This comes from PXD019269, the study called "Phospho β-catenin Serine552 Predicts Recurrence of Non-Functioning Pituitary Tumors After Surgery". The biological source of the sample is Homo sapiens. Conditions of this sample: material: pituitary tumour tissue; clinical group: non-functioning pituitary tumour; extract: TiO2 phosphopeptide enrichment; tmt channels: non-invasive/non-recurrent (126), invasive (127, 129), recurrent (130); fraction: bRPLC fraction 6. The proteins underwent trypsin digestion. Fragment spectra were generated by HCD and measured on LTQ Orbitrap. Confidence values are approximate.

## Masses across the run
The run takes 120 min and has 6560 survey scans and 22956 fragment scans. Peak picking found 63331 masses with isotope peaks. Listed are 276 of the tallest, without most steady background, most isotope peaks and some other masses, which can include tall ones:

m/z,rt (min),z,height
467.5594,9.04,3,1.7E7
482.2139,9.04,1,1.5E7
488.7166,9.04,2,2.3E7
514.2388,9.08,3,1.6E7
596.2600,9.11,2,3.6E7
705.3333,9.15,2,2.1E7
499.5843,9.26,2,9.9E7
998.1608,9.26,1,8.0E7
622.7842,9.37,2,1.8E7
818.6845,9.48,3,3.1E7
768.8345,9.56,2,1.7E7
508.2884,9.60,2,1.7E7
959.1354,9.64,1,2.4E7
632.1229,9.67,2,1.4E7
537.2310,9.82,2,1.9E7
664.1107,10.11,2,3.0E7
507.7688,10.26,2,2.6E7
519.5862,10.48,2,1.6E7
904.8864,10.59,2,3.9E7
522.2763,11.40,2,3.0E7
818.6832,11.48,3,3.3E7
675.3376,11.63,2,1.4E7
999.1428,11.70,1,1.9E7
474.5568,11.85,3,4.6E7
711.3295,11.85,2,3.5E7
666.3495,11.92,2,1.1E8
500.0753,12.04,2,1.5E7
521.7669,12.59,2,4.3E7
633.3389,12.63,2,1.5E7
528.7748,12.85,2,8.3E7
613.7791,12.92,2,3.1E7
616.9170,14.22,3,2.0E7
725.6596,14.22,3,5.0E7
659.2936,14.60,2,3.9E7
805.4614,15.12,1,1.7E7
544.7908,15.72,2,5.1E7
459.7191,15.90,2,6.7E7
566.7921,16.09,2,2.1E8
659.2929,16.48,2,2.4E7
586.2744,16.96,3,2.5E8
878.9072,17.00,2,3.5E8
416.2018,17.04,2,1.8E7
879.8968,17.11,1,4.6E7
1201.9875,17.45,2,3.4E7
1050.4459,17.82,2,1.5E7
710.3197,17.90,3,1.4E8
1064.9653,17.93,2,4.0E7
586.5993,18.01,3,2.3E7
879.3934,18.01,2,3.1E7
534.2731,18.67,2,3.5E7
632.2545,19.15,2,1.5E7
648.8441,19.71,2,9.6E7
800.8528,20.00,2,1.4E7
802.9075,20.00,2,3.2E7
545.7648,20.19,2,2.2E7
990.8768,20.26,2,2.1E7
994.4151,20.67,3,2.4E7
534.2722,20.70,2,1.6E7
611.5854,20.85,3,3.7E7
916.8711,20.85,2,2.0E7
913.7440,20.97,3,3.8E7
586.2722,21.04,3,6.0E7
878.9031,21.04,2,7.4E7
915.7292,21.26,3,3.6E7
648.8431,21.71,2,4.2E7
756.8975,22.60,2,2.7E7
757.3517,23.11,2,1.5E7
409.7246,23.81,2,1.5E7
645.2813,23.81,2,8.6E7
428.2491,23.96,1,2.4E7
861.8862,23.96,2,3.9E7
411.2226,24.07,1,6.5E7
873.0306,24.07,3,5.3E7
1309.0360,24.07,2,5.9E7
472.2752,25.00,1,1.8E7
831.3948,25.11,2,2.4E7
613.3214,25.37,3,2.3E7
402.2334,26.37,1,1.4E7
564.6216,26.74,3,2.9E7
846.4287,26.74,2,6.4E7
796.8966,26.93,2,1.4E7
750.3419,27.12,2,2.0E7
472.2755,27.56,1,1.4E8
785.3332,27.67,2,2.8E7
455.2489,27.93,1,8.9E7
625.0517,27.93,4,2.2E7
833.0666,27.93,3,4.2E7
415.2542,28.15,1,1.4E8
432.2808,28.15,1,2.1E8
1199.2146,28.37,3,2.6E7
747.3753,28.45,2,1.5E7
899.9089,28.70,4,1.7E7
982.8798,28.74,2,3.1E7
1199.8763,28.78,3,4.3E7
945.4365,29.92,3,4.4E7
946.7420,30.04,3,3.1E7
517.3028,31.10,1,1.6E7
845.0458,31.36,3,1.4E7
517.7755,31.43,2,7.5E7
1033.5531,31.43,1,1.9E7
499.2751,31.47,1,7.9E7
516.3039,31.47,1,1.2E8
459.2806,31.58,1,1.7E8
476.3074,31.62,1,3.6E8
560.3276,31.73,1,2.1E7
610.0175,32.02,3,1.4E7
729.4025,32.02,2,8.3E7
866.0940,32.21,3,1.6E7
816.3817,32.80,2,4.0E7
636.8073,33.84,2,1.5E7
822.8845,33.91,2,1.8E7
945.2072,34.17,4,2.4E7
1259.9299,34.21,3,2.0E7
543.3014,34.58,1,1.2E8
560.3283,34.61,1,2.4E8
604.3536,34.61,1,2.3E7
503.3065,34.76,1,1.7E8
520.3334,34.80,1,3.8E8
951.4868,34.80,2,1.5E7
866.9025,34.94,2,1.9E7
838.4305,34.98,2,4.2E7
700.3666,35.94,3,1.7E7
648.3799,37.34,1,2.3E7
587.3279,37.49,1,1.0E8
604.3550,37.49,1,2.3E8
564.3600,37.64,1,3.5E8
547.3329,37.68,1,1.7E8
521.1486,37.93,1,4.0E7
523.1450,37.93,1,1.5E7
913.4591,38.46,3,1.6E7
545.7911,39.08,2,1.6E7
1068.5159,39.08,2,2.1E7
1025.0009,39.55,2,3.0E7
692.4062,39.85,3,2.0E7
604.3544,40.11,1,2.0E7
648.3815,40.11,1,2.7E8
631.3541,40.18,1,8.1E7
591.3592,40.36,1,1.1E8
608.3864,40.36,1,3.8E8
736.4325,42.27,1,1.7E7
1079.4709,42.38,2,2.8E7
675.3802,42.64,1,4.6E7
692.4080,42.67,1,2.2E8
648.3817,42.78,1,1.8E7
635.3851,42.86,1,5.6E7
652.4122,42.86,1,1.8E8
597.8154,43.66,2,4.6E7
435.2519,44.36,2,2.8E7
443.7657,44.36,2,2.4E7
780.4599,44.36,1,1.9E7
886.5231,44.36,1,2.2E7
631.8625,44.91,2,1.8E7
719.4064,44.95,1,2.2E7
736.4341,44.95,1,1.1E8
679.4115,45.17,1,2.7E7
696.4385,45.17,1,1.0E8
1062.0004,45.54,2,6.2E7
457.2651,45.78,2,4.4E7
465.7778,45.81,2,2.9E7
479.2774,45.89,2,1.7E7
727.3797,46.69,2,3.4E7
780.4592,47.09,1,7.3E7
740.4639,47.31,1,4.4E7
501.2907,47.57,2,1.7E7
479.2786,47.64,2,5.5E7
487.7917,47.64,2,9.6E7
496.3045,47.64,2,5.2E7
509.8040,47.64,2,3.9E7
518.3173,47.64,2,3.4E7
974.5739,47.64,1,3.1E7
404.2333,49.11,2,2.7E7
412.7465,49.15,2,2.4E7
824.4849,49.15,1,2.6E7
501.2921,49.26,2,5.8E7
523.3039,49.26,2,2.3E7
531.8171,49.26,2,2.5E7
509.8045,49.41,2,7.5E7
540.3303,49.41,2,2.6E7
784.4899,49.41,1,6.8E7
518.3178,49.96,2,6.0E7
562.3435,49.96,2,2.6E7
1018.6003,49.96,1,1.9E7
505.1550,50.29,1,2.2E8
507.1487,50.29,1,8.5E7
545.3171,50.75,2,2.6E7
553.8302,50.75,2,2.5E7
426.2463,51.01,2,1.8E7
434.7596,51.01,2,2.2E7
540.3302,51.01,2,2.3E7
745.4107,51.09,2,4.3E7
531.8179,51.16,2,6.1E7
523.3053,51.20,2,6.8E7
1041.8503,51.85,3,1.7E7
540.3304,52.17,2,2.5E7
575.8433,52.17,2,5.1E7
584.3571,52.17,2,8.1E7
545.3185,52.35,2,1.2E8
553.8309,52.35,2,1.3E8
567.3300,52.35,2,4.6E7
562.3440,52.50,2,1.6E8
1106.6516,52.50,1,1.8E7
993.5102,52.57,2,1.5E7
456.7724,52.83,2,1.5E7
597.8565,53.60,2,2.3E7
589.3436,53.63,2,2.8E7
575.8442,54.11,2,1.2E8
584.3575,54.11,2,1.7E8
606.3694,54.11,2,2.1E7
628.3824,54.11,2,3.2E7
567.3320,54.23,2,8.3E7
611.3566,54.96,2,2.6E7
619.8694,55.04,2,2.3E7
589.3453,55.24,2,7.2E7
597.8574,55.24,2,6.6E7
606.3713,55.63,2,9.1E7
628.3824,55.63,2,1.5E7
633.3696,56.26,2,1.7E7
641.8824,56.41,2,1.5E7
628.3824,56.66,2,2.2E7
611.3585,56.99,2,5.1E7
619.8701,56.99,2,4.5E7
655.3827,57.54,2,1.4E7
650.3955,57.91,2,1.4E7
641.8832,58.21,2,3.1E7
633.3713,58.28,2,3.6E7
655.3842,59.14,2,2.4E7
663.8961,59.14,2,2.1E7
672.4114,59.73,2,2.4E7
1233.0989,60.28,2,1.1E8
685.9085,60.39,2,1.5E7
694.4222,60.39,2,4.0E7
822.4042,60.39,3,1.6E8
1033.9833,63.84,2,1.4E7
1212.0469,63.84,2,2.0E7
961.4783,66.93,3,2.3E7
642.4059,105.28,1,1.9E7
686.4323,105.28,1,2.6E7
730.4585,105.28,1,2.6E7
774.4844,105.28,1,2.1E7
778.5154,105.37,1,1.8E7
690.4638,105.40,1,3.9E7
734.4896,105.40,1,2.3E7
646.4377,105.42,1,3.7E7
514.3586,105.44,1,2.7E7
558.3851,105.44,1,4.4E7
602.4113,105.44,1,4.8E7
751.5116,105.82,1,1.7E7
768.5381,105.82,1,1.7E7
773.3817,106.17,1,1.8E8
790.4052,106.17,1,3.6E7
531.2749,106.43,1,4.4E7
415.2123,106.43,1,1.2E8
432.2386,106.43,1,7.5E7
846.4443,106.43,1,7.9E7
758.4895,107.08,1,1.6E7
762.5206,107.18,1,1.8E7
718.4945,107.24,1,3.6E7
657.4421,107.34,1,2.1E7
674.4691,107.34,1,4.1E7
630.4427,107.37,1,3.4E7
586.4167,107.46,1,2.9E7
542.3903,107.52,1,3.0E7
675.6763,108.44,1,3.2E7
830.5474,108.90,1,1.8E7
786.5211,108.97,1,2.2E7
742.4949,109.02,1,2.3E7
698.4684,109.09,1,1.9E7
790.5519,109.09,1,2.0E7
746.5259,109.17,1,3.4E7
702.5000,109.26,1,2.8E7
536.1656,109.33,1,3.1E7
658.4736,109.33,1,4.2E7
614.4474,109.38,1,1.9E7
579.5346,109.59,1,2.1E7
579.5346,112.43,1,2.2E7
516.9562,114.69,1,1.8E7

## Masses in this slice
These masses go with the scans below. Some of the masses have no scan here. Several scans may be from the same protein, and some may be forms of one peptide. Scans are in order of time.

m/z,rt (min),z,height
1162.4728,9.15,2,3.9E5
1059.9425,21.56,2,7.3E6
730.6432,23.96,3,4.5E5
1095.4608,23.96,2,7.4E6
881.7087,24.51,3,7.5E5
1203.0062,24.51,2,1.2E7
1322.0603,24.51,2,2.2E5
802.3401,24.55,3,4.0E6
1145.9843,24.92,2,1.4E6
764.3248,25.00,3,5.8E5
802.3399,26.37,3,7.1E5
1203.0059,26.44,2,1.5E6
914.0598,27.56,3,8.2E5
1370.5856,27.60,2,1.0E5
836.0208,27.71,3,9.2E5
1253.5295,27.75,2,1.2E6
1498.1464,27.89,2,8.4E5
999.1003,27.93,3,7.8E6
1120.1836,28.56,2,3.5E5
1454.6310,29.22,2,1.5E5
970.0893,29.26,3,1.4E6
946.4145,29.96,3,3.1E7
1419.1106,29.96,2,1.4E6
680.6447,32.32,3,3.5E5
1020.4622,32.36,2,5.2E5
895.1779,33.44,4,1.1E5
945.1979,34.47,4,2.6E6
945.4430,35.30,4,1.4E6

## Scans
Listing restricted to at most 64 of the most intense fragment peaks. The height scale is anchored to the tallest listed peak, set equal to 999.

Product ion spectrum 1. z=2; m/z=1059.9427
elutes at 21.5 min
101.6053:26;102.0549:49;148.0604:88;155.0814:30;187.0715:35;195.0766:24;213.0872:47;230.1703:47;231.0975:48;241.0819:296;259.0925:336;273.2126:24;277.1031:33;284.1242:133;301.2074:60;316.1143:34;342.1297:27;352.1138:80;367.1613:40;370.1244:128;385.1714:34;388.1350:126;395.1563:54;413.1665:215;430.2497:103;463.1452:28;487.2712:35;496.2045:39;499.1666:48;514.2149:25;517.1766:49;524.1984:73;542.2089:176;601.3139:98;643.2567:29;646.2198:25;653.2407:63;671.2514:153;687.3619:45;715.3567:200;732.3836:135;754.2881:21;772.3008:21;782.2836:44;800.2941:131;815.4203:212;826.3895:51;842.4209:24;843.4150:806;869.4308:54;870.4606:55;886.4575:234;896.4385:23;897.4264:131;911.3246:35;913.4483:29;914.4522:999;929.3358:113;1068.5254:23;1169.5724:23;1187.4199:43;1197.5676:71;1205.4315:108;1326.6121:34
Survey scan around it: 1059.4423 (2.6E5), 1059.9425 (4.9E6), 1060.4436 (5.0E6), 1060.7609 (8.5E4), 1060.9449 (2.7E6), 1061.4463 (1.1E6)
What each peak is: 148.0604 -> y1; 277.1031 -> y2; 1205.4315 -> y10; 301.2074 -> b1; 430.2497 -> b2; 487.2712 -> b3; 601.3139 -> b4; 715.3567 -> b5; 843.4150 -> b6; 914.4522 -> b7; 1068.5254 -> b9; 1197.5676 -> b10; 1326.6121 -> b11; 259.0925 -> y2-H2O; 388.1350 -> y3-H2O; 517.1766 -> y4-H2O; 646.2198 -> y5-H2O; 1187.4199 -> y10-H2O; 826.3895 -> b6-NH3; 896.4385 -> b7-H2O; 897.4264 -> b7-NH3; 273.2126 -> a1; 687.3619 -> a5; 815.4203 -> a6; 886.4575 -> a7; 1169.5724 -> a10; 155.0814 -> internal PG; 187.0715 -> internal EG; 284.1242 -> internal PGE; 316.1143 -> internal GEE; 413.1665 -> internal PGEE; 542.2089 -> internal PGEEE; 671.2514 -> internal PGEEEE; 102.0549 -> E immonium; 230.1703 -> whole tag
Top hit: (tmt)-AEGNNQAPGEEEEEEEE - secure, 99%
From: Chromogranin-A (CHGA, P10645)

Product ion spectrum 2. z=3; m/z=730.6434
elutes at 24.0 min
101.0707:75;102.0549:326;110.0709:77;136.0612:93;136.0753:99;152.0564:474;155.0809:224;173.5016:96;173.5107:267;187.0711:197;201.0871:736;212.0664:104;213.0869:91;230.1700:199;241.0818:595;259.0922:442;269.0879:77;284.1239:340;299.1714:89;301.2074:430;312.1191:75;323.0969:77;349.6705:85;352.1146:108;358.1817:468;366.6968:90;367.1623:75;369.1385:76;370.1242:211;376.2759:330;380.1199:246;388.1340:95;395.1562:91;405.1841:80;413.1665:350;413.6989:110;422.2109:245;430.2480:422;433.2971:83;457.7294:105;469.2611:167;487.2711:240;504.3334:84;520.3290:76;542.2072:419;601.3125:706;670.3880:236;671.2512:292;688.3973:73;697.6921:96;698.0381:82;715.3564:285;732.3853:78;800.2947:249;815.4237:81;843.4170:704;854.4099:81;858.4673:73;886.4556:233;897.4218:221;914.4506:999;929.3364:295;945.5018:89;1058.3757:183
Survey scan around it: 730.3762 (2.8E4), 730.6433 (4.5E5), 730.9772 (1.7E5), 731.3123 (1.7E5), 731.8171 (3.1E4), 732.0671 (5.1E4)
Against scan 1, this peptide measures about 71.04 Da heavier. Recurring here: that scan's b1, b2, b3, b4, b5, b6 and b7.
What each peak is: 301.2074 -> b1; 430.2480 -> b2; 487.2711 -> b3; 601.3125 -> b4; 715.3564 -> b5; 843.4170 -> b6; 914.4506 -> b7; 201.0871 -> y2-H2O; 469.2611 -> b3-H2O; 897.4218 -> b7-NH3; 815.4237 -> a6; 886.4556 -> a7; 284.1239 -> internal PGE; 370.1242 -> internal EEE-H2O; 388.1340 -> internal EEE; 413.1665 -> internal PGEE; 542.2072 -> internal PGEEE; 671.2512 -> internal PGEEEE; 101.0707 -> Q immonium; 102.0549 -> E immonium; 230.1700 -> whole tag
Top hit: (tmt)-AEGNNQAPGEEEEEEEEA - probable, 90%
From: Chromogranin-A (CHGA, P10645)

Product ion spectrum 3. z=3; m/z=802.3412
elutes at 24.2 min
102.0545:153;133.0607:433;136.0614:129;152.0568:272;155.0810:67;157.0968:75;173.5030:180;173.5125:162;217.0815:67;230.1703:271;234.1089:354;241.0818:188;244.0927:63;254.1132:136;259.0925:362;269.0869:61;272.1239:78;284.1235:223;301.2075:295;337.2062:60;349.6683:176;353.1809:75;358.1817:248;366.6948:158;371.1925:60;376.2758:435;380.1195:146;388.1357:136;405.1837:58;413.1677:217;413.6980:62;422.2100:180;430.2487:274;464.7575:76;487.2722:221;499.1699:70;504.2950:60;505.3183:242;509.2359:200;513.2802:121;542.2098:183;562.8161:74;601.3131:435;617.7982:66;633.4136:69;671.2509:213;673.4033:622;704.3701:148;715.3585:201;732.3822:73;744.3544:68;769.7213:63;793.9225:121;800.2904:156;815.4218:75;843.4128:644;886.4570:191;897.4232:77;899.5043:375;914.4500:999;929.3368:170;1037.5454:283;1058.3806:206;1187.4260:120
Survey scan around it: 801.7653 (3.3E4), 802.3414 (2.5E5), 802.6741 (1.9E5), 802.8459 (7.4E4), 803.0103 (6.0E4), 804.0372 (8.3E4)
Against scan 2, this peptide measures about 215.09 Da heavier. Shared peaks include that scan's b1, b2, b3, b4, b5, b6 and b7.
What each peak is: 133.0607 -> y1; 234.1089 -> y2; 301.2075 -> b1; 430.2487 -> b2; 487.2722 -> b3; 601.3131 -> b4; 715.3585 -> b5; 843.4128 -> b6; 914.4500 -> b7; 217.0815 -> y2-NH3; 897.4232 -> b7-NH3; 815.4218 -> a6; 886.4570 -> a7; 284.1235 -> internal PGE; 388.1357 -> internal EEE; 413.1677 -> internal PGEE; 542.2098 -> internal PGEEE; 671.2509 -> internal PGEEEE; 102.0545 -> E immonium; 230.1703 -> whole tag
Top hit: (tmt)-AEGNNQAPGEEEEEEEEATN - probable, 90%
From: Chromogranin-A (CHGA, P10645)

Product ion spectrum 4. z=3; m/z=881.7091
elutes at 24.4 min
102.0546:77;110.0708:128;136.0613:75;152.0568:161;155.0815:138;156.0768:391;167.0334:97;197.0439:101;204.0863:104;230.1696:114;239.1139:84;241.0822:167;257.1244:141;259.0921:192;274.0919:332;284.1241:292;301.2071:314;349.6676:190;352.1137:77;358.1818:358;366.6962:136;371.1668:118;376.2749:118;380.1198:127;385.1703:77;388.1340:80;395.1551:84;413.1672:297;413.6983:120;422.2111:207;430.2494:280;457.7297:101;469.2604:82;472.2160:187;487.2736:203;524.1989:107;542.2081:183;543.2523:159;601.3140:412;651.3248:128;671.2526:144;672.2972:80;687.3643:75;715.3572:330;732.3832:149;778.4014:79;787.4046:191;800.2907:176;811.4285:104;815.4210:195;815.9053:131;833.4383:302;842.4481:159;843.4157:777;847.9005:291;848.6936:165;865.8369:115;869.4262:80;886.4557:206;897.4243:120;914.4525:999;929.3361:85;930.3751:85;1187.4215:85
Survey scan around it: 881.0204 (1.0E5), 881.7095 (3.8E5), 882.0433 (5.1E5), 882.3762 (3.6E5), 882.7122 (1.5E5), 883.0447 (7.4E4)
Against scan 3, this peptide measures about 238.10 Da heavier. The peaks in common include scan 3's b1, b2, b3, b4, b5, b6 and b7. Shifted by that mass: scan 3's y1 to 371.1668 (y3 here), y2 to 472.2160 (y4 here).
What each peak is: 156.0768 -> y1; 257.1244 -> y2; 371.1668 -> y3; 472.2160 -> y4; 543.2523 -> y5; 672.2972 -> y6; 930.3751 -> y8; 301.2071 -> b1; 430.2494 -> b2; 487.2736 -> b3; 601.3140 -> b4; 715.3572 -> b5; 843.4157 -> b6; 914.4525 -> b7; 239.1139 -> y2-H2O; 469.2604 -> b3-H2O; 897.4243 -> b7-NH3; 687.3643 -> a5; 815.4210 -> a6; 886.4557 -> a7; 155.0815 -> internal PG; 241.0822 -> internal EE-H2O; 259.0921 -> internal EE; 284.1241 -> internal PGE; 388.1340 -> internal EEE; 413.1672 -> internal PGEE; 542.2081 -> internal PGEEE; 671.2526 -> internal PGEEEE; 102.0546 -> E immonium; 110.0708 -> H immonium; 230.1696 -> whole tag
Top hit: (tmt)-AEGNNQAPGEEEEEEEEATNTH - secure, 99%
From: Chromogranin-A (CHGA, P10645)

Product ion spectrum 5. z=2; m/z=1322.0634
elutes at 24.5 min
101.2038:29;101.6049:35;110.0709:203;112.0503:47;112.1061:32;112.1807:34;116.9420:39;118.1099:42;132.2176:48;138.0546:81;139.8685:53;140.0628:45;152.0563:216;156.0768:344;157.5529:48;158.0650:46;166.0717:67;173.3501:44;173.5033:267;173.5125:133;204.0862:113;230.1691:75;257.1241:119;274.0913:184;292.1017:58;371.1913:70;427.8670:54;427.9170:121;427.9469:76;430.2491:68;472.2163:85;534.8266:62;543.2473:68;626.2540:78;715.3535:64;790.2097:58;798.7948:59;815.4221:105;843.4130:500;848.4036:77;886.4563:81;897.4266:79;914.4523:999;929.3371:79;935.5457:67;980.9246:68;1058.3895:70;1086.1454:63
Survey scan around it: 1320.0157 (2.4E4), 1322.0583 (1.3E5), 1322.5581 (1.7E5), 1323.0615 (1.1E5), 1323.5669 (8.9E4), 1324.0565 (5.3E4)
The same neutral mass as scan 4, at another charge and at about the same time. Shared peaks include scan 4's b2, b5, b6, b7, y1, y2, y4 and y5.
What each peak is: 156.0768 -> y1; 257.1241 -> y2; 472.2163 -> y4; 543.2473 -> y5; 430.2491 -> b2; 715.3535 -> b5; 843.4130 -> b6; 914.4523 -> b7; 897.4266 -> b7-NH3; 815.4221 -> a6; 886.4563 -> a7; 110.0709 -> H immonium; 230.1691 -> whole tag
Top hit: (tmt)-AEGNNQAPGEEEEEEEEATNTH - probable, 90%
From: Chromogranin-A (CHGA, P10645)

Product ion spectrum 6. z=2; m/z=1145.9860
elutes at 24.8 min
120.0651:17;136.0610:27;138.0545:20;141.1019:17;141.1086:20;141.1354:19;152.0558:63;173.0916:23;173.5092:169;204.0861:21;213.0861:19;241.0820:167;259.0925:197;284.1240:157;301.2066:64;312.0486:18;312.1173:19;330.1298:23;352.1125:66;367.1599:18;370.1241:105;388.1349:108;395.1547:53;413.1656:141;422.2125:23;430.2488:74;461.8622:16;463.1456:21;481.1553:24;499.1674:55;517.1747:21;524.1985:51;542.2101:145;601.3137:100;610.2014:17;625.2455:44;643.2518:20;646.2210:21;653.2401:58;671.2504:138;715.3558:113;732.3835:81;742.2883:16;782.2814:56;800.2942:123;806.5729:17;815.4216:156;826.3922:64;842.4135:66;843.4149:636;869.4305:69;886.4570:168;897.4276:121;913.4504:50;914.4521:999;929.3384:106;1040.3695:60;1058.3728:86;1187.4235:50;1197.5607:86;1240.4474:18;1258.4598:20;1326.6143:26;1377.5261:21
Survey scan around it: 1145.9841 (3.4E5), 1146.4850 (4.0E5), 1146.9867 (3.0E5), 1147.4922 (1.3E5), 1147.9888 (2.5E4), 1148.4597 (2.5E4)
Against scan 2, the neutral mass is about 101.05 Da heavier. Recurring here: scan 2's b1, b2, b4, b5, b6 and b7.
What each peak is: 120.0651 -> y1; 1377.5261 -> y12; 301.2066 -> b1; 430.2488 -> b2; 601.3137 -> b4; 715.3558 -> b5; 843.4149 -> b6; 914.4521 -> b7; 1197.5607 -> b10; 1326.6143 -> b11; 173.0916 -> y2-H2O; 826.3922 -> b6-NH3; 897.4276 -> b7-NH3; 815.4216 -> a6; 886.4570 -> a7; 241.0820 -> internal EE-H2O; 259.0925 -> internal EE; 284.1240 -> internal PGE; 312.1173 -> internal EEA-H2O; 330.1298 -> internal EEA; 370.1241 -> internal EEE-H2O; 388.1349 -> internal EEE; 413.1656 -> internal PGEE; 517.1747 -> internal EEEE; 542.2101 -> internal PGEEE; 671.2504 -> internal PGEEEE
Top hit: (tmt)-AEGNNQAPGEEEEEEEEAT - secure, 99%
From: Chromogranin-A (CHGA, P10645)

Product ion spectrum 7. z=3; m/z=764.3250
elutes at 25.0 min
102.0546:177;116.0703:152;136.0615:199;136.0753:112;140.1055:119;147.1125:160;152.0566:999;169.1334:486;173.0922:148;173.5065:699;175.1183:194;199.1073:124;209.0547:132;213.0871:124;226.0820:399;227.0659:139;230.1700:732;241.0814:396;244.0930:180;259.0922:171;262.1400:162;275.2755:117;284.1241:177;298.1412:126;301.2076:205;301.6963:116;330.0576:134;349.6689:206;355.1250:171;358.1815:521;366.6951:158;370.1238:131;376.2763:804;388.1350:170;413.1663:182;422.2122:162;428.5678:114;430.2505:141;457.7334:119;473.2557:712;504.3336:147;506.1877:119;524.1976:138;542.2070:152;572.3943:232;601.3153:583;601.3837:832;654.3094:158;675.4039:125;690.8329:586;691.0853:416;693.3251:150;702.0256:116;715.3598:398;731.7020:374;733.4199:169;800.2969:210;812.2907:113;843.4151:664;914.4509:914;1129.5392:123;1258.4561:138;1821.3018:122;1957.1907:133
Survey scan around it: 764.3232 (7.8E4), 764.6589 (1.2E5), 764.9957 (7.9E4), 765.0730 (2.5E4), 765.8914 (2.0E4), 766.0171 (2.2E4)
The same neutral mass as scan 6, in a different charge state and at about the same time. Shared peaks include that scan's b1, b2, b4, b5, b6 and b7.
What each peak is: 301.2076 -> b1; 430.2505 -> b2; 601.3153 -> b4; 715.3598 -> b5; 843.4151 -> b6; 914.4509 -> b7; 102.0546 -> y1-H2O; 173.0922 -> y2-H2O; 230.1700 -> whole tag
Top hit: (tmt)-AEGNNQAPGEEEEEEEEAT - probable, 90%
From: Chromogranin-A (CHGA, P10645)

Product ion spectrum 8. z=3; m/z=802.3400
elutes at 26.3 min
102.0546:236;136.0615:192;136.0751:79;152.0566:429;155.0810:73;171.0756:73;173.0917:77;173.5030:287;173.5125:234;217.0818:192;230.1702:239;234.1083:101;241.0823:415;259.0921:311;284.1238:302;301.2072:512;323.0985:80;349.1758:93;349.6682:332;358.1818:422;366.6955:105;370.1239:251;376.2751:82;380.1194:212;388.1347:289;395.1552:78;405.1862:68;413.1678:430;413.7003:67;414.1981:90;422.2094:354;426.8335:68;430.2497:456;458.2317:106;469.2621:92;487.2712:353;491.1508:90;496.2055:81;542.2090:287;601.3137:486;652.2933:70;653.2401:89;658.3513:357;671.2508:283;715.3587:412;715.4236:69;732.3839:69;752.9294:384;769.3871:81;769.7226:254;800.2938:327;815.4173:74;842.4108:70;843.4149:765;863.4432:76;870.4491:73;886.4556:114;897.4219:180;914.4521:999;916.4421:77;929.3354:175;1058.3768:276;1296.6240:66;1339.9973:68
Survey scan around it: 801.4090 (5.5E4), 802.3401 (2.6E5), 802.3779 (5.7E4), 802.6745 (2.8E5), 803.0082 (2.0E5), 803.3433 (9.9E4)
The same precursor as scan 3, but 2 min later. Recurring here: that scan's b1, b2, b3, b4, b5, b6, b7 and y2.
What each peak is: 234.1083 -> y2; 301.2072 -> b1; 430.2497 -> b2; 487.2712 -> b3; 601.3137 -> b4; 715.3587 -> b5; 843.4149 -> b6; 914.4521 -> b7; 217.0818 -> y2-NH3; 469.2621 -> b3-H2O; 897.4219 -> b7-NH3; 815.4173 -> a6; 886.4556 -> a7; 284.1238 -> internal PGE; 370.1239 -> internal EEE-H2O; 388.1347 -> internal EEE; 413.1678 -> internal PGEE; 542.2090 -> internal PGEEE; 671.2508 -> internal PGEEEE; 102.0546 -> E immonium; 230.1702 -> whole tag
Top hit: (tmt)-AEGNNQAPGEEEEEEEEATN - probable, 90%
From: Chromogranin-A (CHGA, P10645)

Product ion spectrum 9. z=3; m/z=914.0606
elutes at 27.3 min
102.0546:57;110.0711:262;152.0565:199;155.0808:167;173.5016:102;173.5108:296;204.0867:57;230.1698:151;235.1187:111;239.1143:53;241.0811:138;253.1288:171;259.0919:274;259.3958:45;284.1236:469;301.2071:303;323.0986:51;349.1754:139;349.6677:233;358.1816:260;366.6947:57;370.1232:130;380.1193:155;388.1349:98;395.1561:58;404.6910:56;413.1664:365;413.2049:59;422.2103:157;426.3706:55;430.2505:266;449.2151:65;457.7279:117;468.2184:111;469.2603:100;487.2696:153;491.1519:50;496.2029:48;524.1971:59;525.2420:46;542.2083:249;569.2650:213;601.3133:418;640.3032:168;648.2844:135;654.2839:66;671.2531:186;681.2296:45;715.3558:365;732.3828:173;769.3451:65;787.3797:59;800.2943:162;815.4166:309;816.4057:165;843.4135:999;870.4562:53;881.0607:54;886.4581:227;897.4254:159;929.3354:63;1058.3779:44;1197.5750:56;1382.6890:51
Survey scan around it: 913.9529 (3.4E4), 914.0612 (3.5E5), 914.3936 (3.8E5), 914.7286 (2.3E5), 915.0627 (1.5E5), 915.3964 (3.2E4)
Compared with scan 5, this peptide measures about 97.05 Da heavier. Recurring here: that scan's b2, b5 and b6. Shifted by that mass: that scan's y1 to 253.1288 (y2 here), y4 to 569.2650 (y5 here), y5 to 640.3032 (y6 here).
What each peak is: 253.1288 -> y2; 468.2184 -> y4; 569.2650 -> y5; 640.3032 -> y6; 769.3451 -> y7; 301.2071 -> b1; 430.2505 -> b2; 487.2696 -> b3; 601.3133 -> b4; 715.3558 -> b5; 843.4135 -> b6; 1197.5750 -> b10; 235.1187 -> y2-H2O; 469.2603 -> b3-H2O; 897.4254 -> b7-NH3; 815.4166 -> a6; 284.1236 -> internal PGE; 370.1232 -> internal EEE-H2O; 388.1349 -> internal EEE; 413.1664 -> internal PGEE; 542.2083 -> internal PGEEE; 671.2531 -> internal PGEEEE; 102.0546 -> E immonium; 110.0711 -> H immonium; 230.1698 -> whole tag
Top hit: (tmt)-AEGNNQAPGEEEEEEEEATNTHP - secure, 99%
From: Chromogranin-A (CHGA, P10645)

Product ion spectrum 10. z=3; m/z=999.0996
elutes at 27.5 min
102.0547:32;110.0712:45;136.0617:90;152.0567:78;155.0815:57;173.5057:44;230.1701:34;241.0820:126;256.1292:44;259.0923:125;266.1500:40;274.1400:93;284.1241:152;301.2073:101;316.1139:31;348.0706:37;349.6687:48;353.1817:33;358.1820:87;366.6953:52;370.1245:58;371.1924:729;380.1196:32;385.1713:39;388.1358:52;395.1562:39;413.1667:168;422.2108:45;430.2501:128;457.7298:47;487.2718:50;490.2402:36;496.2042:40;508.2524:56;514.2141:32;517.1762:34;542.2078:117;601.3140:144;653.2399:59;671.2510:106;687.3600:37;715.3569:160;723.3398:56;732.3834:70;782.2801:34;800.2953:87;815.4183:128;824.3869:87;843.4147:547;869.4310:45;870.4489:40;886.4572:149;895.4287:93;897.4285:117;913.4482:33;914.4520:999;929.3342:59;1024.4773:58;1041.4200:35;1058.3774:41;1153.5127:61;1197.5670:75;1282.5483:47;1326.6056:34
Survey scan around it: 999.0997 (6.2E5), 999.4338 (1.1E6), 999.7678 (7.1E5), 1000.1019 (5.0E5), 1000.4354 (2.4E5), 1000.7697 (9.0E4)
Compared with scan 9, this peptide measures about 255.12 Da heavier. Recurring here: that scan's b1, b2, b3, b4, b5, b6 and b10. Shifted by that mass: scan 9's y2 to 508.2524 (y5 here), y4 to 723.3398 (y7 here), y5 to 824.3869 (y8 here), y6 to 895.4287 (y9 here), y7 to 1024.4773 (y10 here).
What each peak is: 274.1400 -> y3; 371.1924 -> y4; 508.2524 -> y5; 723.3398 -> y7; 824.3869 -> y8; 895.4287 -> y9; 1024.4773 -> y10; 1153.5127 -> y11; 1282.5483 -> y12; 1041.4200 -> y19++; 301.2073 -> b1; 430.2501 -> b2; 487.2718 -> b3; 601.3140 -> b4; 715.3569 -> b5; 843.4147 -> b6; 914.4520 -> b7; 1197.5670 -> b10; 1326.6056 -> b11; 256.1292 -> y3-H2O; 353.1817 -> y4-H2O; 490.2402 -> y5-H2O; 897.4285 -> b7-NH3; 687.3600 -> a5; 815.4183 -> a6; 886.4572 -> a7; 155.0815 -> internal PG; 241.0820 -> internal EE-H2O; 259.0923 -> internal EE; 266.1500 -> internal PPA; 284.1241 -> internal PGE; 316.1139 -> internal GEE; 370.1245 -> internal EEE-H2O; 388.1358 -> internal EEE; 413.1667 -> internal PGEE; 517.1762 -> internal EEEE; 542.2078 -> internal PGEEE; 671.2510 -> internal PGEEEE; 102.0547 -> E immonium; 110.0712 -> H immonium; 230.1701 -> whole tag
Top hit: (tmt)-AEGNNQAPGEEEEEEEEATNTHPPAS - secure, 99%
From: Chromogranin-A (CHGA, P10645)

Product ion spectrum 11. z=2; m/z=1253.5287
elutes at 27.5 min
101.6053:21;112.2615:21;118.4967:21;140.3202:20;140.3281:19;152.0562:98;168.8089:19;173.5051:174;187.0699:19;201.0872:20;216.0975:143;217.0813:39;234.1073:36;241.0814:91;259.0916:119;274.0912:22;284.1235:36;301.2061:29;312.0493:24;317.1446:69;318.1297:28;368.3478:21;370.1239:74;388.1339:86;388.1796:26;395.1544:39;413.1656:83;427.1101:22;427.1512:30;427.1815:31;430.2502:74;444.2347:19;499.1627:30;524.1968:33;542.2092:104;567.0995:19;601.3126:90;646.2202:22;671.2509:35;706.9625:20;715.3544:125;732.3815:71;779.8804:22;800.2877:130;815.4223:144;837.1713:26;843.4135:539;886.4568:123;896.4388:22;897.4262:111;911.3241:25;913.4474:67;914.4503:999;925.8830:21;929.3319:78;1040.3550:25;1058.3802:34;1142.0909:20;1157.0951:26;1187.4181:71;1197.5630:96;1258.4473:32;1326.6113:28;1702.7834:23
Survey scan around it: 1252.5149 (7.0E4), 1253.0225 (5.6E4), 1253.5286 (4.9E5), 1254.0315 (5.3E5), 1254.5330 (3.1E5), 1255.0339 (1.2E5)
Relative to scan 3, this peptide measures about 101.04 Da heavier. Recurring here: scan 3's b1, b2, b4, b5, b6 and b7. Moved by the same mass: scan 3's y1 to 234.1073 (y2 here).
What each peak is: 234.1073 -> y2; 301.2061 -> b1; 430.2502 -> b2; 601.3126 -> b4; 715.3544 -> b5; 843.4135 -> b6; 914.4503 -> b7; 1197.5630 -> b10; 1326.6113 -> b11; 216.0975 -> y2-H2O; 217.0813 -> y2-NH3; 317.1446 -> y3-H2O; 318.1297 -> y3-NH3; 388.1796 -> y4-H2O; 896.4388 -> b7-H2O; 897.4262 -> b7-NH3; 815.4223 -> a6; 886.4568 -> a7; 187.0699 -> internal EG; 201.0872 -> internal EA; 241.0814 -> internal EE-H2O; 259.0916 -> internal EE; 284.1235 -> internal PGE; 370.1239 -> internal EEE-H2O; 388.1339 -> internal EEE; 413.1656 -> internal PGEE; 542.2092 -> internal PGEEE; 671.2509 -> internal PGEEEE
Top hit: (tmt)-AEGNNQAPGEEEEEEEEATNT - probable, 90%
From: Chromogranin-A (CHGA, P10645)

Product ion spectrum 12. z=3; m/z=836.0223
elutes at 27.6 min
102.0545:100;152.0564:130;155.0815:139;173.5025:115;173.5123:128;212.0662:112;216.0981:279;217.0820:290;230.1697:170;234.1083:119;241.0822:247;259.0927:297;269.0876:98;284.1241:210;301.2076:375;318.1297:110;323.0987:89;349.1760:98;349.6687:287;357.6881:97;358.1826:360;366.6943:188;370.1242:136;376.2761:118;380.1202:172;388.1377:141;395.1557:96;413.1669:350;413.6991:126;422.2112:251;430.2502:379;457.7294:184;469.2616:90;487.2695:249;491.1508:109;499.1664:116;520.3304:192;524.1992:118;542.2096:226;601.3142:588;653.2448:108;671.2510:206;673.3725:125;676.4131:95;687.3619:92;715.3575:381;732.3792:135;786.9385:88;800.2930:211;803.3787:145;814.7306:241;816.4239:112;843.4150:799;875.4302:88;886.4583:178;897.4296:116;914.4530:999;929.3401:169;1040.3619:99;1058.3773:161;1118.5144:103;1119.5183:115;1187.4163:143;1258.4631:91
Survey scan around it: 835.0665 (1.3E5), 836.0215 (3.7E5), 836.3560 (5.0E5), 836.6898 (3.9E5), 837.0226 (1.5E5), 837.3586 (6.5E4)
Same neutral mass as scan 11, at another charge and at about the same time. Shared peaks include that scan's b1, b2, b4, b5, b6, b7 and y2.
What each peak is: 234.1083 -> y2; 301.2076 -> b1; 430.2502 -> b2; 487.2695 -> b3; 601.3142 -> b4; 715.3575 -> b5; 843.4150 -> b6; 914.4530 -> b7; 102.0545 -> y1-H2O; 216.0981 -> y2-H2O; 217.0820 -> y2-NH3; 318.1297 -> y3-NH3; 469.2616 -> b3-H2O; 897.4296 -> b7-NH3; 687.3619 -> a5; 886.4583 -> a7; 284.1241 -> internal PGE; 370.1242 -> internal EEE-H2O; 388.1377 -> internal EEE; 413.1669 -> internal PGEE; 542.2096 -> internal PGEEE; 671.2510 -> internal PGEEEE; 230.1697 -> whole tag
Top hit: (tmt)-AEGNNQAPGEEEEEEEEATNT - probable, 90%
From: Chromogranin-A (CHGA, P10645)

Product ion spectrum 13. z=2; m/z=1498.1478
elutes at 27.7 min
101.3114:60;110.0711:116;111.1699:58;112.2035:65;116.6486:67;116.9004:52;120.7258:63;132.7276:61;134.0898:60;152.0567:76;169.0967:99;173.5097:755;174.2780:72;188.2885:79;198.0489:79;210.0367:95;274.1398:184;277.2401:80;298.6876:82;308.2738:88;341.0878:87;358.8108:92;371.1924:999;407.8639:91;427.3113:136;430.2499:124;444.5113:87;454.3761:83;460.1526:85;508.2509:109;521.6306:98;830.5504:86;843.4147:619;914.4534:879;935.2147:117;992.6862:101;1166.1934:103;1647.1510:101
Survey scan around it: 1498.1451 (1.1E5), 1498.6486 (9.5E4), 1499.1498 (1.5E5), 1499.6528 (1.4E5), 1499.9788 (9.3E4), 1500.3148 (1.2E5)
Same neutral mass as scan 10, at another charge and at about the same time. Shared peaks include that scan's b2, b6, b7, y3, y4 and y5.
What each peak is: 274.1398 -> y3; 371.1924 -> y4; 508.2509 -> y5; 430.2499 -> b2; 843.4147 -> b6; 914.4534 -> b7; 169.0967 -> internal AP; 110.0711 -> H immonium
Top hit: (tmt)-AEGNNQAPGEEEEEEEEATNTHPPAS - uncertain, 60%
From: Chromogranin-A (CHGA, P10645), if the peptide is right

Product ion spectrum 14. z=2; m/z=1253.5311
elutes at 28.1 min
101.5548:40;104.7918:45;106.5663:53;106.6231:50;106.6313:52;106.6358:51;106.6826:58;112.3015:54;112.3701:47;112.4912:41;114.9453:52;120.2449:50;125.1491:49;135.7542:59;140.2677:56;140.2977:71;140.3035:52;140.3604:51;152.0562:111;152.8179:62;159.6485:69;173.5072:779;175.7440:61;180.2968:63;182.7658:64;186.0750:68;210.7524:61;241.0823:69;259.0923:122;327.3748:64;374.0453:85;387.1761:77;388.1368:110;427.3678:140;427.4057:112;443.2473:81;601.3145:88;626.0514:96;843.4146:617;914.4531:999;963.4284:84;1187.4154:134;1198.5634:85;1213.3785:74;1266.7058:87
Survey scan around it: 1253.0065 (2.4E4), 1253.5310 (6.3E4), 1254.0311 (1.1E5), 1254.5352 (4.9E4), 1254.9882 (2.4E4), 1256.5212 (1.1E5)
Same neutral mass as scan 12, in a different charge state and at about the same time. The peaks in common include scan 12's b4, b6 and b7.
What each peak is: 601.3145 -> b4; 843.4146 -> b6; 914.4531 -> b7; 388.1368 -> internal EEE
Top hit: (tmt)-AEGNNQAPGEEEEEEEEATNT - uncertain, 60%
From: Chromogranin-A (CHGA, P10645), if the peptide is right

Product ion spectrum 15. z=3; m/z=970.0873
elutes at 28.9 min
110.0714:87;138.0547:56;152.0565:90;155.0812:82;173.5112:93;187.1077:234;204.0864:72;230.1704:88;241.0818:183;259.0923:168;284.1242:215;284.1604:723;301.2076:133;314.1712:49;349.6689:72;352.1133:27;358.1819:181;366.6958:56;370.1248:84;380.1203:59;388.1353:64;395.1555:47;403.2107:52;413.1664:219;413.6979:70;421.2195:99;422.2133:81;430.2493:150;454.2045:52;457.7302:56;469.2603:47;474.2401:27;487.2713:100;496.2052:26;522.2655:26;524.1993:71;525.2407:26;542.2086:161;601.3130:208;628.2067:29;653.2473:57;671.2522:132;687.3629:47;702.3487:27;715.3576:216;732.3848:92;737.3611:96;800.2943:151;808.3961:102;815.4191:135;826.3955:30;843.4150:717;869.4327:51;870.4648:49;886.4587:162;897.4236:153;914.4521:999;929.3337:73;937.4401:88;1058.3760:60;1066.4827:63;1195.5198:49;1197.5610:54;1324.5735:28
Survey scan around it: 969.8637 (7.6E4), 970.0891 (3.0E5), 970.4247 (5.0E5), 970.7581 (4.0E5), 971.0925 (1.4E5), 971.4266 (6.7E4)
Compared with scan 10, the neutral mass is about 87.04 Da lighter. The peaks in common include that scan's b1, b2, b3, b4, b5, b6, b7 and b10. Shifted by that mass: scan 10's y3 to 187.1077 (y2 here), y4 to 284.1604 (y3 here), y5 to 421.2195 (y4 here), y8 to 737.3611 (y7 here), y9 to 808.3961 (y8 here).
What each peak is: 187.1077 -> y2; 284.1604 -> y3; 421.2195 -> y4; 522.2655 -> y5; 737.3611 -> y7; 808.3961 -> y8; 937.4401 -> y9; 1066.4827 -> y10; 1195.5198 -> y11; 1324.5735 -> y12; 301.2076 -> b1; 430.2493 -> b2; 487.2713 -> b3; 601.3130 -> b4; 715.3576 -> b5; 843.4150 -> b6; 914.4521 -> b7; 1197.5610 -> b10; 403.2107 -> y4-H2O; 469.2603 -> b3-H2O; 826.3955 -> b6-NH3; 897.4236 -> b7-NH3; 687.3629 -> a5; 815.4191 -> a6; 886.4587 -> a7; 155.0812 -> internal PG; 241.0818 -> internal EE-H2O; 259.0923 -> internal EE; 284.1242 -> internal PGE; 370.1248 -> internal EEE-H2O; 388.1353 -> internal EEE; 413.1664 -> internal PGEE; 454.2045 -> internal TNTH; 542.2086 -> internal PGEEE; 671.2522 -> internal PGEEEE; 110.0714 -> H immonium; 230.1704 -> whole tag
Top hit: (tmt)-AEGNNQAPGEEEEEEEEATNTHPPA - secure, 99%
From: Chromogranin-A (CHGA, P10645)

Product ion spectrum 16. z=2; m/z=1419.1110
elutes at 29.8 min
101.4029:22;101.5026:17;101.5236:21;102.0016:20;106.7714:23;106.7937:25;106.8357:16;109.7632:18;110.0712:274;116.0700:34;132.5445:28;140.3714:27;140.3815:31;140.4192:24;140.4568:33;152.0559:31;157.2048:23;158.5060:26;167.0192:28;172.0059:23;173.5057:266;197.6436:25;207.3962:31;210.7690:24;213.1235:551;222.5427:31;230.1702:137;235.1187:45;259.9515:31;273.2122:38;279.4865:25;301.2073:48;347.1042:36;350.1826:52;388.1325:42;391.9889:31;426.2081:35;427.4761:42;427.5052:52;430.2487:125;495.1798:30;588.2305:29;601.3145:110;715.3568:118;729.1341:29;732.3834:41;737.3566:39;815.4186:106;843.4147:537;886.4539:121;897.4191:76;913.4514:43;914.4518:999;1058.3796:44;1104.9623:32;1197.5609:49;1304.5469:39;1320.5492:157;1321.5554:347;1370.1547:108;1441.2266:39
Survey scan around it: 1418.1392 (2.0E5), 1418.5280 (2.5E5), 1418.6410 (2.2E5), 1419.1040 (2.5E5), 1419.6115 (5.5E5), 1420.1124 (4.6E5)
Against scan 15, this peptide measures about 71.03 Da lighter. Shared peaks include scan 15's b1, b2, b4, b5, b6, b7 and b10. Shifted by that mass: that scan's y2 to 116.0700 (y1 here), y3 to 213.1235 (y2 here), y4 to 350.1826 (y3 here), y8 to 737.3566 (y7 here).
What each peak is: 116.0700 -> y1; 213.1235 -> y2; 350.1826 -> y3; 737.3566 -> y7; 301.2073 -> b1; 430.2487 -> b2; 601.3145 -> b4; 715.3568 -> b5; 843.4147 -> b6; 914.4518 -> b7; 1197.5609 -> b10; 897.4191 -> b7-NH3; 1304.5469 -> b22-NH3++; 273.2122 -> a1; 815.4186 -> a6; 886.4539 -> a7; 235.1187 -> internal HP; 388.1325 -> internal EEE; 110.0712 -> H immonium; 230.1702 -> whole tag
Top hit: (tmt)-AEGNNQAPGEEEEEEEEATNTHPP - probable, 90%
From: Chromogranin-A (CHGA, P10645)

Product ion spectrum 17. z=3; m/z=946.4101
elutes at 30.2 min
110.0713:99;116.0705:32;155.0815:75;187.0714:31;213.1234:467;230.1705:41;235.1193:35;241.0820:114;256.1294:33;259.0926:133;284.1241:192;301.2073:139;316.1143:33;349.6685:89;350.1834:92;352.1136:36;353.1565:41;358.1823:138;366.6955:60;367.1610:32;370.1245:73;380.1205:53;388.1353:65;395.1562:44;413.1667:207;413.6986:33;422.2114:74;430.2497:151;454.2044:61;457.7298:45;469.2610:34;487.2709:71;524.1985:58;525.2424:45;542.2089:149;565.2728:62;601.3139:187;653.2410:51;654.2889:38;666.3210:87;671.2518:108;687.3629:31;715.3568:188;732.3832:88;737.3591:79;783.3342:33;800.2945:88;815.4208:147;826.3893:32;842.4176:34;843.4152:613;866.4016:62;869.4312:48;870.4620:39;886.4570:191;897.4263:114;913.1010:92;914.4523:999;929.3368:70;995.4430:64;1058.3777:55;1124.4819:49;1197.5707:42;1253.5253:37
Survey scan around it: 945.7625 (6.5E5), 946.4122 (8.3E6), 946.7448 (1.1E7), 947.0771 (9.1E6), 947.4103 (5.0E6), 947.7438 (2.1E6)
The same neutral mass as scan 16, in a different charge state and at about the same time. Shared peaks include that scan's b5, b6, b7, b10, y1, y2, y3 and y7.
What each peak is: 116.0705 -> y1; 213.1234 -> y2; 350.1834 -> y3; 565.2728 -> y5; 666.3210 -> y6; 737.3591 -> y7; 866.4016 -> y8; 995.4430 -> y9; 1124.4819 -> y10; 1253.5253 -> y11; 301.2073 -> b1; 430.2497 -> b2; 487.2709 -> b3; 601.3139 -> b4; 715.3568 -> b5; 843.4152 -> b6; 914.4523 -> b7; 1197.5707 -> b10; 469.2610 -> b3-H2O; 826.3893 -> b6-NH3; 897.4263 -> b7-NH3; 687.3629 -> a5; 815.4208 -> a6; 886.4570 -> a7; 155.0815 -> internal PG; 187.0714 -> internal EG; 235.1193 -> internal HP; 241.0820 -> internal EE-H2O; 259.0926 -> internal EE; 284.1241 -> internal PGE; 316.1143 -> internal GEE; 353.1565 -> internal NTH; 370.1245 -> internal EEE-H2O; 388.1353 -> internal EEE; 413.1667 -> internal PGEE; 454.2044 -> internal TNTH; 542.2089 -> internal PGEEE; 671.2518 -> internal PGEEEE; 110.0713 -> H immonium; 230.1705 -> whole tag
Top hit: (tmt)-AEGNNQAPGEEEEEEEEATNTHPP - secure, 99%
From: Chromogranin-A (CHGA, P10645)

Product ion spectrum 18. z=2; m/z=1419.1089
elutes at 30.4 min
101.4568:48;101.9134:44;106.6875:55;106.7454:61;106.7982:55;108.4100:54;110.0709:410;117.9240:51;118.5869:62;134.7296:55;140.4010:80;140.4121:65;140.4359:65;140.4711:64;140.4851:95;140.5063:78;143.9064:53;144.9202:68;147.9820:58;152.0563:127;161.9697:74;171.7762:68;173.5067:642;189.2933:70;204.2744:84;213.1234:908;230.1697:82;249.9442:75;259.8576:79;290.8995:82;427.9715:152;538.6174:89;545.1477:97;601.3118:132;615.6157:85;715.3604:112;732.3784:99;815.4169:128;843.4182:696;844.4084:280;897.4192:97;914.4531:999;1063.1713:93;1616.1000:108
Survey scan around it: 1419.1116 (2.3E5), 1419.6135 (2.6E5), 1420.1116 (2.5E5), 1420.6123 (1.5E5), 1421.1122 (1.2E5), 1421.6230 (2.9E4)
Same precursor as scan 16. Shared peaks include scan 16's b4, b5, b6, b7 and y2.
What each peak is: 213.1234 -> y2; 601.3118 -> b4; 715.3604 -> b5; 843.4182 -> b6; 914.4531 -> b7; 897.4192 -> b7-NH3; 815.4169 -> a6; 110.0709 -> H immonium; 230.1697 -> whole tag
Top hit: (tmt)-AEGNNQAPGEEEEEEEEATNTHPP - uncertain, 60%
From: Chromogranin-A (CHGA, P10645), if the peptide is right

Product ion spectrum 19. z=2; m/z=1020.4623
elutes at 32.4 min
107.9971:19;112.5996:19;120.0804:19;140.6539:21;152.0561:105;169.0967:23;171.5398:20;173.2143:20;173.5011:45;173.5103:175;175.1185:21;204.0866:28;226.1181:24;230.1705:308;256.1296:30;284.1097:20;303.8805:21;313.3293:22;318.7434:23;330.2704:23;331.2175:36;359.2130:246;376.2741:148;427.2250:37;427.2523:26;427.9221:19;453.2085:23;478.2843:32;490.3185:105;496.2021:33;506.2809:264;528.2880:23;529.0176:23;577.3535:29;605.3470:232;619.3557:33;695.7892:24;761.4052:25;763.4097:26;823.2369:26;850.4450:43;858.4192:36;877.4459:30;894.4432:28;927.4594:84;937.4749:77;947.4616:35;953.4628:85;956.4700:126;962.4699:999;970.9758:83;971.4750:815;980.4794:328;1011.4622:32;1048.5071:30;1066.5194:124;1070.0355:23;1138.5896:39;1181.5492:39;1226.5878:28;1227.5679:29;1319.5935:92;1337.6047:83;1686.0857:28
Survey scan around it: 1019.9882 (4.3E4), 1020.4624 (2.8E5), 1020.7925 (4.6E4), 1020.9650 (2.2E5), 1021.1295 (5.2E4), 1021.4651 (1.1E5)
What each peak is: 376.2741 -> y1; 490.3185 -> y2; 619.3557 -> y3; 763.4097 -> y5; 850.4450 -> y6; 937.4749 -> y7; 1066.5194 -> y8; 1181.5492 -> y9; 359.2130 -> b1; 506.2809 -> b2; 605.3470 -> b3; 1048.5071 -> y8-H2O; 1337.6047 -> y11-H3PO4; 761.4052 -> b5-H3PO4; 331.2175 -> a1; 478.2843 -> a2; 577.3535 -> a3; 971.4750 -> p-H3PO4++; 1011.4622 -> p-H2O++; 120.0804 -> F immonium; 230.1705 -> whole tag
Top hit: (tmt)-EFVS(ph)SDESSSGENK(tmt) - uncertain, 50%; or (tmt)-EFVSS(ph)DESSSGENK(tmt) - uncertain, 50%
From: FACT complex subunit SSRP1 (SSRP1, Q08945)

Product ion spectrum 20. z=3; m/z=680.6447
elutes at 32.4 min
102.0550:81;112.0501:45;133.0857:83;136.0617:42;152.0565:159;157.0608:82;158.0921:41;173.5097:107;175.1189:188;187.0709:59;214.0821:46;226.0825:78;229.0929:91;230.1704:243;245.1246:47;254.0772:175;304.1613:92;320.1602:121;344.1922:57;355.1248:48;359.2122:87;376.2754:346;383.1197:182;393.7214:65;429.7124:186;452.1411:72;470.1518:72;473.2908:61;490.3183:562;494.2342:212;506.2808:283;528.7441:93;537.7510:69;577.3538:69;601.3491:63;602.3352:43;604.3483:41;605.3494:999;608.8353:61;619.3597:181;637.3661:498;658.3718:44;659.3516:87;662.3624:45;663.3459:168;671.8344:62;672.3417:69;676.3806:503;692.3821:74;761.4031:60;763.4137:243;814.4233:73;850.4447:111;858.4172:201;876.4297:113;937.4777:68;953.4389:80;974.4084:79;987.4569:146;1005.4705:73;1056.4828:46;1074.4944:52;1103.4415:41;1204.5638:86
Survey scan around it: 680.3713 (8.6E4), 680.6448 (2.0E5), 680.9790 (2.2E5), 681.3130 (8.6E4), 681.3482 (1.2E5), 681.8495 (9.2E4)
What each peak is: 376.2754 -> y1; 490.3183 -> y2; 619.3597 -> y3; 676.3806 -> y4; 763.4137 -> y5; 850.4447 -> y6; 937.4777 -> y7; 359.2122 -> b1; 506.2808 -> b2; 605.3494 -> b3; 692.3821 -> b4; 974.4084 -> b6; 1103.4415 -> b7; 473.2908 -> y2-NH3; 601.3491 -> y3-H2O; 602.3352 -> y3-NH3; 658.3718 -> y4-H2O; 659.3516 -> y4-NH3; 761.4031 -> b5-H3PO4; 876.4297 -> b6-H3PO4; 1005.4705 -> b7-H3PO4; 577.3538 -> a3; 187.0709 -> internal GE; 102.0550 -> E immonium; 230.1704 -> whole tag
Top hit: (tmt)-EFVSS(ph)DESSSGENK(tmt) - probable, 95%; or (tmt)-EFVS(ph)SDESSSGENK(tmt) - outside chance, 5%
From: FACT complex subunit SSRP1 (SSRP1, Q08945)

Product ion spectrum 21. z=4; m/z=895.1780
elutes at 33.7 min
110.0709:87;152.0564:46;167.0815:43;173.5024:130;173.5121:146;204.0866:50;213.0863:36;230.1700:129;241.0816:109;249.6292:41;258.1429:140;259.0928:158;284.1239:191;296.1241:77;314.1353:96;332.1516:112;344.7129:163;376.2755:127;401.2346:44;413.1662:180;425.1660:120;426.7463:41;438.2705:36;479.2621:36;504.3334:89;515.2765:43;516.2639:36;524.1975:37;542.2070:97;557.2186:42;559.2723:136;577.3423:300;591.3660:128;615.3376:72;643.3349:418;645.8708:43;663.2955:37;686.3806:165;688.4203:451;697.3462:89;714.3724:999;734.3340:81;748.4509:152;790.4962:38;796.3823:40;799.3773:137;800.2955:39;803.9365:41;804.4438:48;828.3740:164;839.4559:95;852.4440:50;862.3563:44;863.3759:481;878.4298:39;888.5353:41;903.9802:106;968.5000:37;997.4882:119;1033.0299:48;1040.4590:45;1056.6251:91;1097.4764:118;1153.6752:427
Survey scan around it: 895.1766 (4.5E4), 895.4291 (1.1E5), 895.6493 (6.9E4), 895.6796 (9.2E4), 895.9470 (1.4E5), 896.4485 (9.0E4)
What each peak is: 376.2755 -> y1; 504.3334 -> y2; 591.3660 -> y3; 688.4203 -> y4; 344.7129 -> y4++; 888.5353 -> y6; 1056.6251 -> y8; 1153.6752 -> y9; 577.3423 -> y9++; 645.8708 -> y10++; 803.9365 -> y13++; 839.4559 -> y14++; 903.9802 -> y15++; 968.5000 -> y16++; 1033.0299 -> y17++; 401.2346 -> b2; 515.2765 -> b3; 643.3349 -> b4; 714.3724 -> b5; 997.4882 -> b8; 697.3462 -> b5-NH3; 615.3376 -> a4; 686.3806 -> a5; 241.0816 -> internal EE-H2O; 259.0928 -> internal EE; 284.1239 -> internal PGE; 413.1662 -> internal PGEE; 542.2070 -> internal PGEEE; 110.0709 -> H immonium; 230.1700 -> whole tag; 804.4438 -> y13++ isotope
Top hit: (tmt)-GNNQAPGEEEEEEEEATNTHPPASLPSQK(tmt) - secure, 99%
From: Chromogranin-A (CHGA, P10645)

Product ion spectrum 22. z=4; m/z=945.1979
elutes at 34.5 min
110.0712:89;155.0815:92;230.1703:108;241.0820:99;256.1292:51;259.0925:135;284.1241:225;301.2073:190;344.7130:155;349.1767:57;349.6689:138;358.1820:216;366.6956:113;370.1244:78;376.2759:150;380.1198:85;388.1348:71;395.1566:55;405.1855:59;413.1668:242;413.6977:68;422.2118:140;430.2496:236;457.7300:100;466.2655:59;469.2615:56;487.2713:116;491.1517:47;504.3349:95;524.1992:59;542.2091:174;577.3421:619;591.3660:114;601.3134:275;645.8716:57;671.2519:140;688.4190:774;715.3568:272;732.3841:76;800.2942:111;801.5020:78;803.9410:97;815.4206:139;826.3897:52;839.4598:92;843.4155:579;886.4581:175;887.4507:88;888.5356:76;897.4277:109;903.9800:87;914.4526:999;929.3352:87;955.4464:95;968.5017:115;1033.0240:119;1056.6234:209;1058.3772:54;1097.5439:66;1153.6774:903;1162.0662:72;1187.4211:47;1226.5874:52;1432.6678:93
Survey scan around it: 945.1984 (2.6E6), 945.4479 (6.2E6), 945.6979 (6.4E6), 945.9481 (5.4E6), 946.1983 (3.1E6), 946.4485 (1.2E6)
Relative to scan 21, this peptide measures about 200.08 Da heavier. The peaks in common include that scan's y9, y9++, y10++, y13++, y14++, y15++, y16++ and y17++. Shifted by that mass: that scan's b2 to 601.3134 (b4 here), b3 to 715.3568 (b5 here), b4 to 843.4155 (b6 here), b5 to 914.4526 (b7 here).
What each peak is: 376.2759 -> y1; 504.3349 -> y2; 591.3660 -> y3; 688.4190 -> y4; 344.7130 -> y4++; 801.5020 -> y5; 888.5356 -> y6; 1056.6234 -> y8; 1153.6774 -> y9; 577.3421 -> y9++; 645.8716 -> y10++; 803.9410 -> y13++; 839.4598 -> y14++; 903.9800 -> y15++; 968.5017 -> y16++; 1033.0240 -> y17++; 1097.5439 -> y18++; 1162.0662 -> y19++; 1226.5874 -> y20++; 1432.6678 -> y24++; 955.4464 -> y24+++; 301.2073 -> b1; 430.2496 -> b2; 487.2713 -> b3; 601.3134 -> b4; 715.3568 -> b5; 843.4155 -> b6; 914.4526 -> b7; 469.2615 -> b3-H2O; 826.3897 -> b6-NH3; 897.4277 -> b7-NH3; 815.4206 -> a6; 886.4581 -> a7; 155.0815 -> internal PG; 241.0820 -> internal EE-H2O; 256.1292 -> internal PAS; 259.0925 -> internal EE; 284.1241 -> internal PGE; 370.1244 -> internal EEE-H2O; 388.1348 -> internal EEE; 413.1668 -> internal PGEE; 466.2655 -> internal PPASL; 542.2091 -> internal PGEEE; 671.2519 -> internal PGEEEE; 110.0712 -> H immonium; 230.1703 -> whole tag
Top hit: (tmt)-AEGNNQAPGEEEEEEEEATNTHPPASLPSQK(tmt) - secure, 99%
From: Chromogranin-A (CHGA, P10645)

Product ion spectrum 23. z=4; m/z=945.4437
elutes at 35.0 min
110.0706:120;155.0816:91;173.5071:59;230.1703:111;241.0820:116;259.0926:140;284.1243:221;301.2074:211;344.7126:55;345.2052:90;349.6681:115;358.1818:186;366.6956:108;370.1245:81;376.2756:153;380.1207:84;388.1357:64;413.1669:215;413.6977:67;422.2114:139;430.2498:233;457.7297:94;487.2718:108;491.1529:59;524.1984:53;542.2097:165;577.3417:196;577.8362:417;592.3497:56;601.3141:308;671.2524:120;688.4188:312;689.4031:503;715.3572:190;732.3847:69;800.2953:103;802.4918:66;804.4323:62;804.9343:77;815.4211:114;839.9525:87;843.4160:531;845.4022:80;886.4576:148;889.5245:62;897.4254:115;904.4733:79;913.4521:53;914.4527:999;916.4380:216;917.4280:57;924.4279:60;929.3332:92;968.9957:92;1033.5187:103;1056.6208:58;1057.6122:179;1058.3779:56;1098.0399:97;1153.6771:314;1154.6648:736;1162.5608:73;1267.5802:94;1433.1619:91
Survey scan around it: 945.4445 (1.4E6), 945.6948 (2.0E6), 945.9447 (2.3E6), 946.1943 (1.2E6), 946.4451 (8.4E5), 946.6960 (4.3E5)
Compared with scan 22, the neutral mass is about 0.98 Da heavier. Recurring here: scan 22's b1, b2, b3, b4, b5, b6, b7 and y1. Moved by the same mass, divided by the ion's charge: scan 22's y3 to 592.3497, y4 to 689.4031, y4++ to 345.2052, y5 to 802.4918, y6 to 889.5245.
What each peak is: 376.2756 -> y1; 592.3497 -> y3; 689.4031 -> y4; 345.2052 -> y4++; 802.4918 -> y5; 889.5245 -> y6; 1057.6122 -> y8; 1154.6648 -> y9; 577.8362 -> y9++; 804.4323 -> y13++; 839.9525 -> y14++; 904.4733 -> y15++; 968.9957 -> y16++; 1033.5187 -> y17++; 1098.0399 -> y18++; 1162.5608 -> y19++; 1433.1619 -> y24++; 301.2074 -> b1; 430.2498 -> b2; 487.2718 -> b3; 601.3141 -> b4; 715.3572 -> b5; 843.4160 -> b6; 914.4527 -> b7; 897.4254 -> b7-NH3; 815.4211 -> a6; 886.4576 -> a7; 155.0816 -> internal PG; 241.0820 -> internal EE-H2O; 259.0926 -> internal EE; 284.1243 -> internal PGE; 370.1245 -> internal EEE-H2O; 388.1357 -> internal EEE; 413.1669 -> internal PGEE; 542.2097 -> internal PGEEE; 671.2524 -> internal PGEEEE; 110.0706 -> H immonium; 230.1703 -> whole tag; 804.9343 -> y13++ isotope
Top hit: (tmt)-AEGNNQAPGEEEEEEEEATNTHPPASLPSQ(deam)K(tmt) - probable, 95%
From: Chromogranin-A (CHGA, P10645)

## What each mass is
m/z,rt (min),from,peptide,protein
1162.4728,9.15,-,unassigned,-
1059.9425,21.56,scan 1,(tmt)-AEGNNQAPGEEEEEEEE,CHGA
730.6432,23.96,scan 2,(tmt)-AEGNNQAPGEEEEEEEEA,CHGA
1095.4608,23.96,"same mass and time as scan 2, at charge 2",(tmt)-AEGNNQAPGEEEEEEEEA,CHGA
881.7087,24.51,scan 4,(tmt)-AEGNNQAPGEEEEEEEEATNTH,CHGA
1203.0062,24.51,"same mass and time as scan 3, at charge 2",(tmt)-AEGNNQAPGEEEEEEEEATN,CHGA
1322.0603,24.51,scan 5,(tmt)-AEGNNQAPGEEEEEEEEATNTH,CHGA
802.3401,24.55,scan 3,(tmt)-AEGNNQAPGEEEEEEEEATN,CHGA
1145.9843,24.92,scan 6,(tmt)-AEGNNQAPGEEEEEEEEAT,CHGA
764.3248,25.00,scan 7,(tmt)-AEGNNQAPGEEEEEEEEAT,CHGA
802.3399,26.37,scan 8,(tmt)-AEGNNQAPGEEEEEEEEATN,CHGA
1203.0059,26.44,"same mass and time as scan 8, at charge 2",(tmt)-AEGNNQAPGEEEEEEEEATN,CHGA
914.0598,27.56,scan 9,(tmt)-AEGNNQAPGEEEEEEEEATNTHP,CHGA
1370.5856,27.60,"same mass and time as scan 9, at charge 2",(tmt)-AEGNNQAPGEEEEEEEEATNTHP,CHGA
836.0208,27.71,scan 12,(tmt)-AEGNNQAPGEEEEEEEEATNT,CHGA
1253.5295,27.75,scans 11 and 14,(tmt)-AEGNNQAPGEEEEEEEEATNT,CHGA
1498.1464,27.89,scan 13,(tmt)-AEGNNQAPGEEEEEEEEATNTHPPAS (uncertain),"CHGA, if the peptide is right"
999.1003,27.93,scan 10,(tmt)-AEGNNQAPGEEEEEEEEATNTHPPAS,CHGA
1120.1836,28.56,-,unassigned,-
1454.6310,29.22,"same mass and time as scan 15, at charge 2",(tmt)-AEGNNQAPGEEEEEEEEATNTHPPA,CHGA
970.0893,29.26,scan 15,(tmt)-AEGNNQAPGEEEEEEEEATNTHPPA,CHGA
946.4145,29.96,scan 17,(tmt)-AEGNNQAPGEEEEEEEEATNTHPP,CHGA
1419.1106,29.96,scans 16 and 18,(tmt)-AEGNNQAPGEEEEEEEEATNTHPP,CHGA
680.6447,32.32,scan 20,(tmt)-EFVSS(ph)DESSSGENK(tmt) (site uncertain),SSRP1
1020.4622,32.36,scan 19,(tmt)-EFVS(ph)SDESSSGENK(tmt) (site uncertain),SSRP1
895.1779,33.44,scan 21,(tmt)-GNNQAPGEEEEEEEEATNTHPPASLPSQK(tmt),CHGA
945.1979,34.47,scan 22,(tmt)-AEGNNQAPGEEEEEEEEATNTHPPASLPSQK(tmt),CHGA
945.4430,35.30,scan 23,(tmt)-AEGNNQAPGEEEEEEEEATNTHPPASLPSQ(deam)K(tmt),CHGA

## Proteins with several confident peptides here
- Scans 1, 2, 3, 4, 5, 6, 7, 8, 9, 10, 11, 12, 15, 16, 17, 21, 22 and 23: 12 peptides of Chromogranin-A (CHGA, P10645). These scans cover residues 163-193 of its 457 residues. Scans 13, 14 and 18 may belong here too.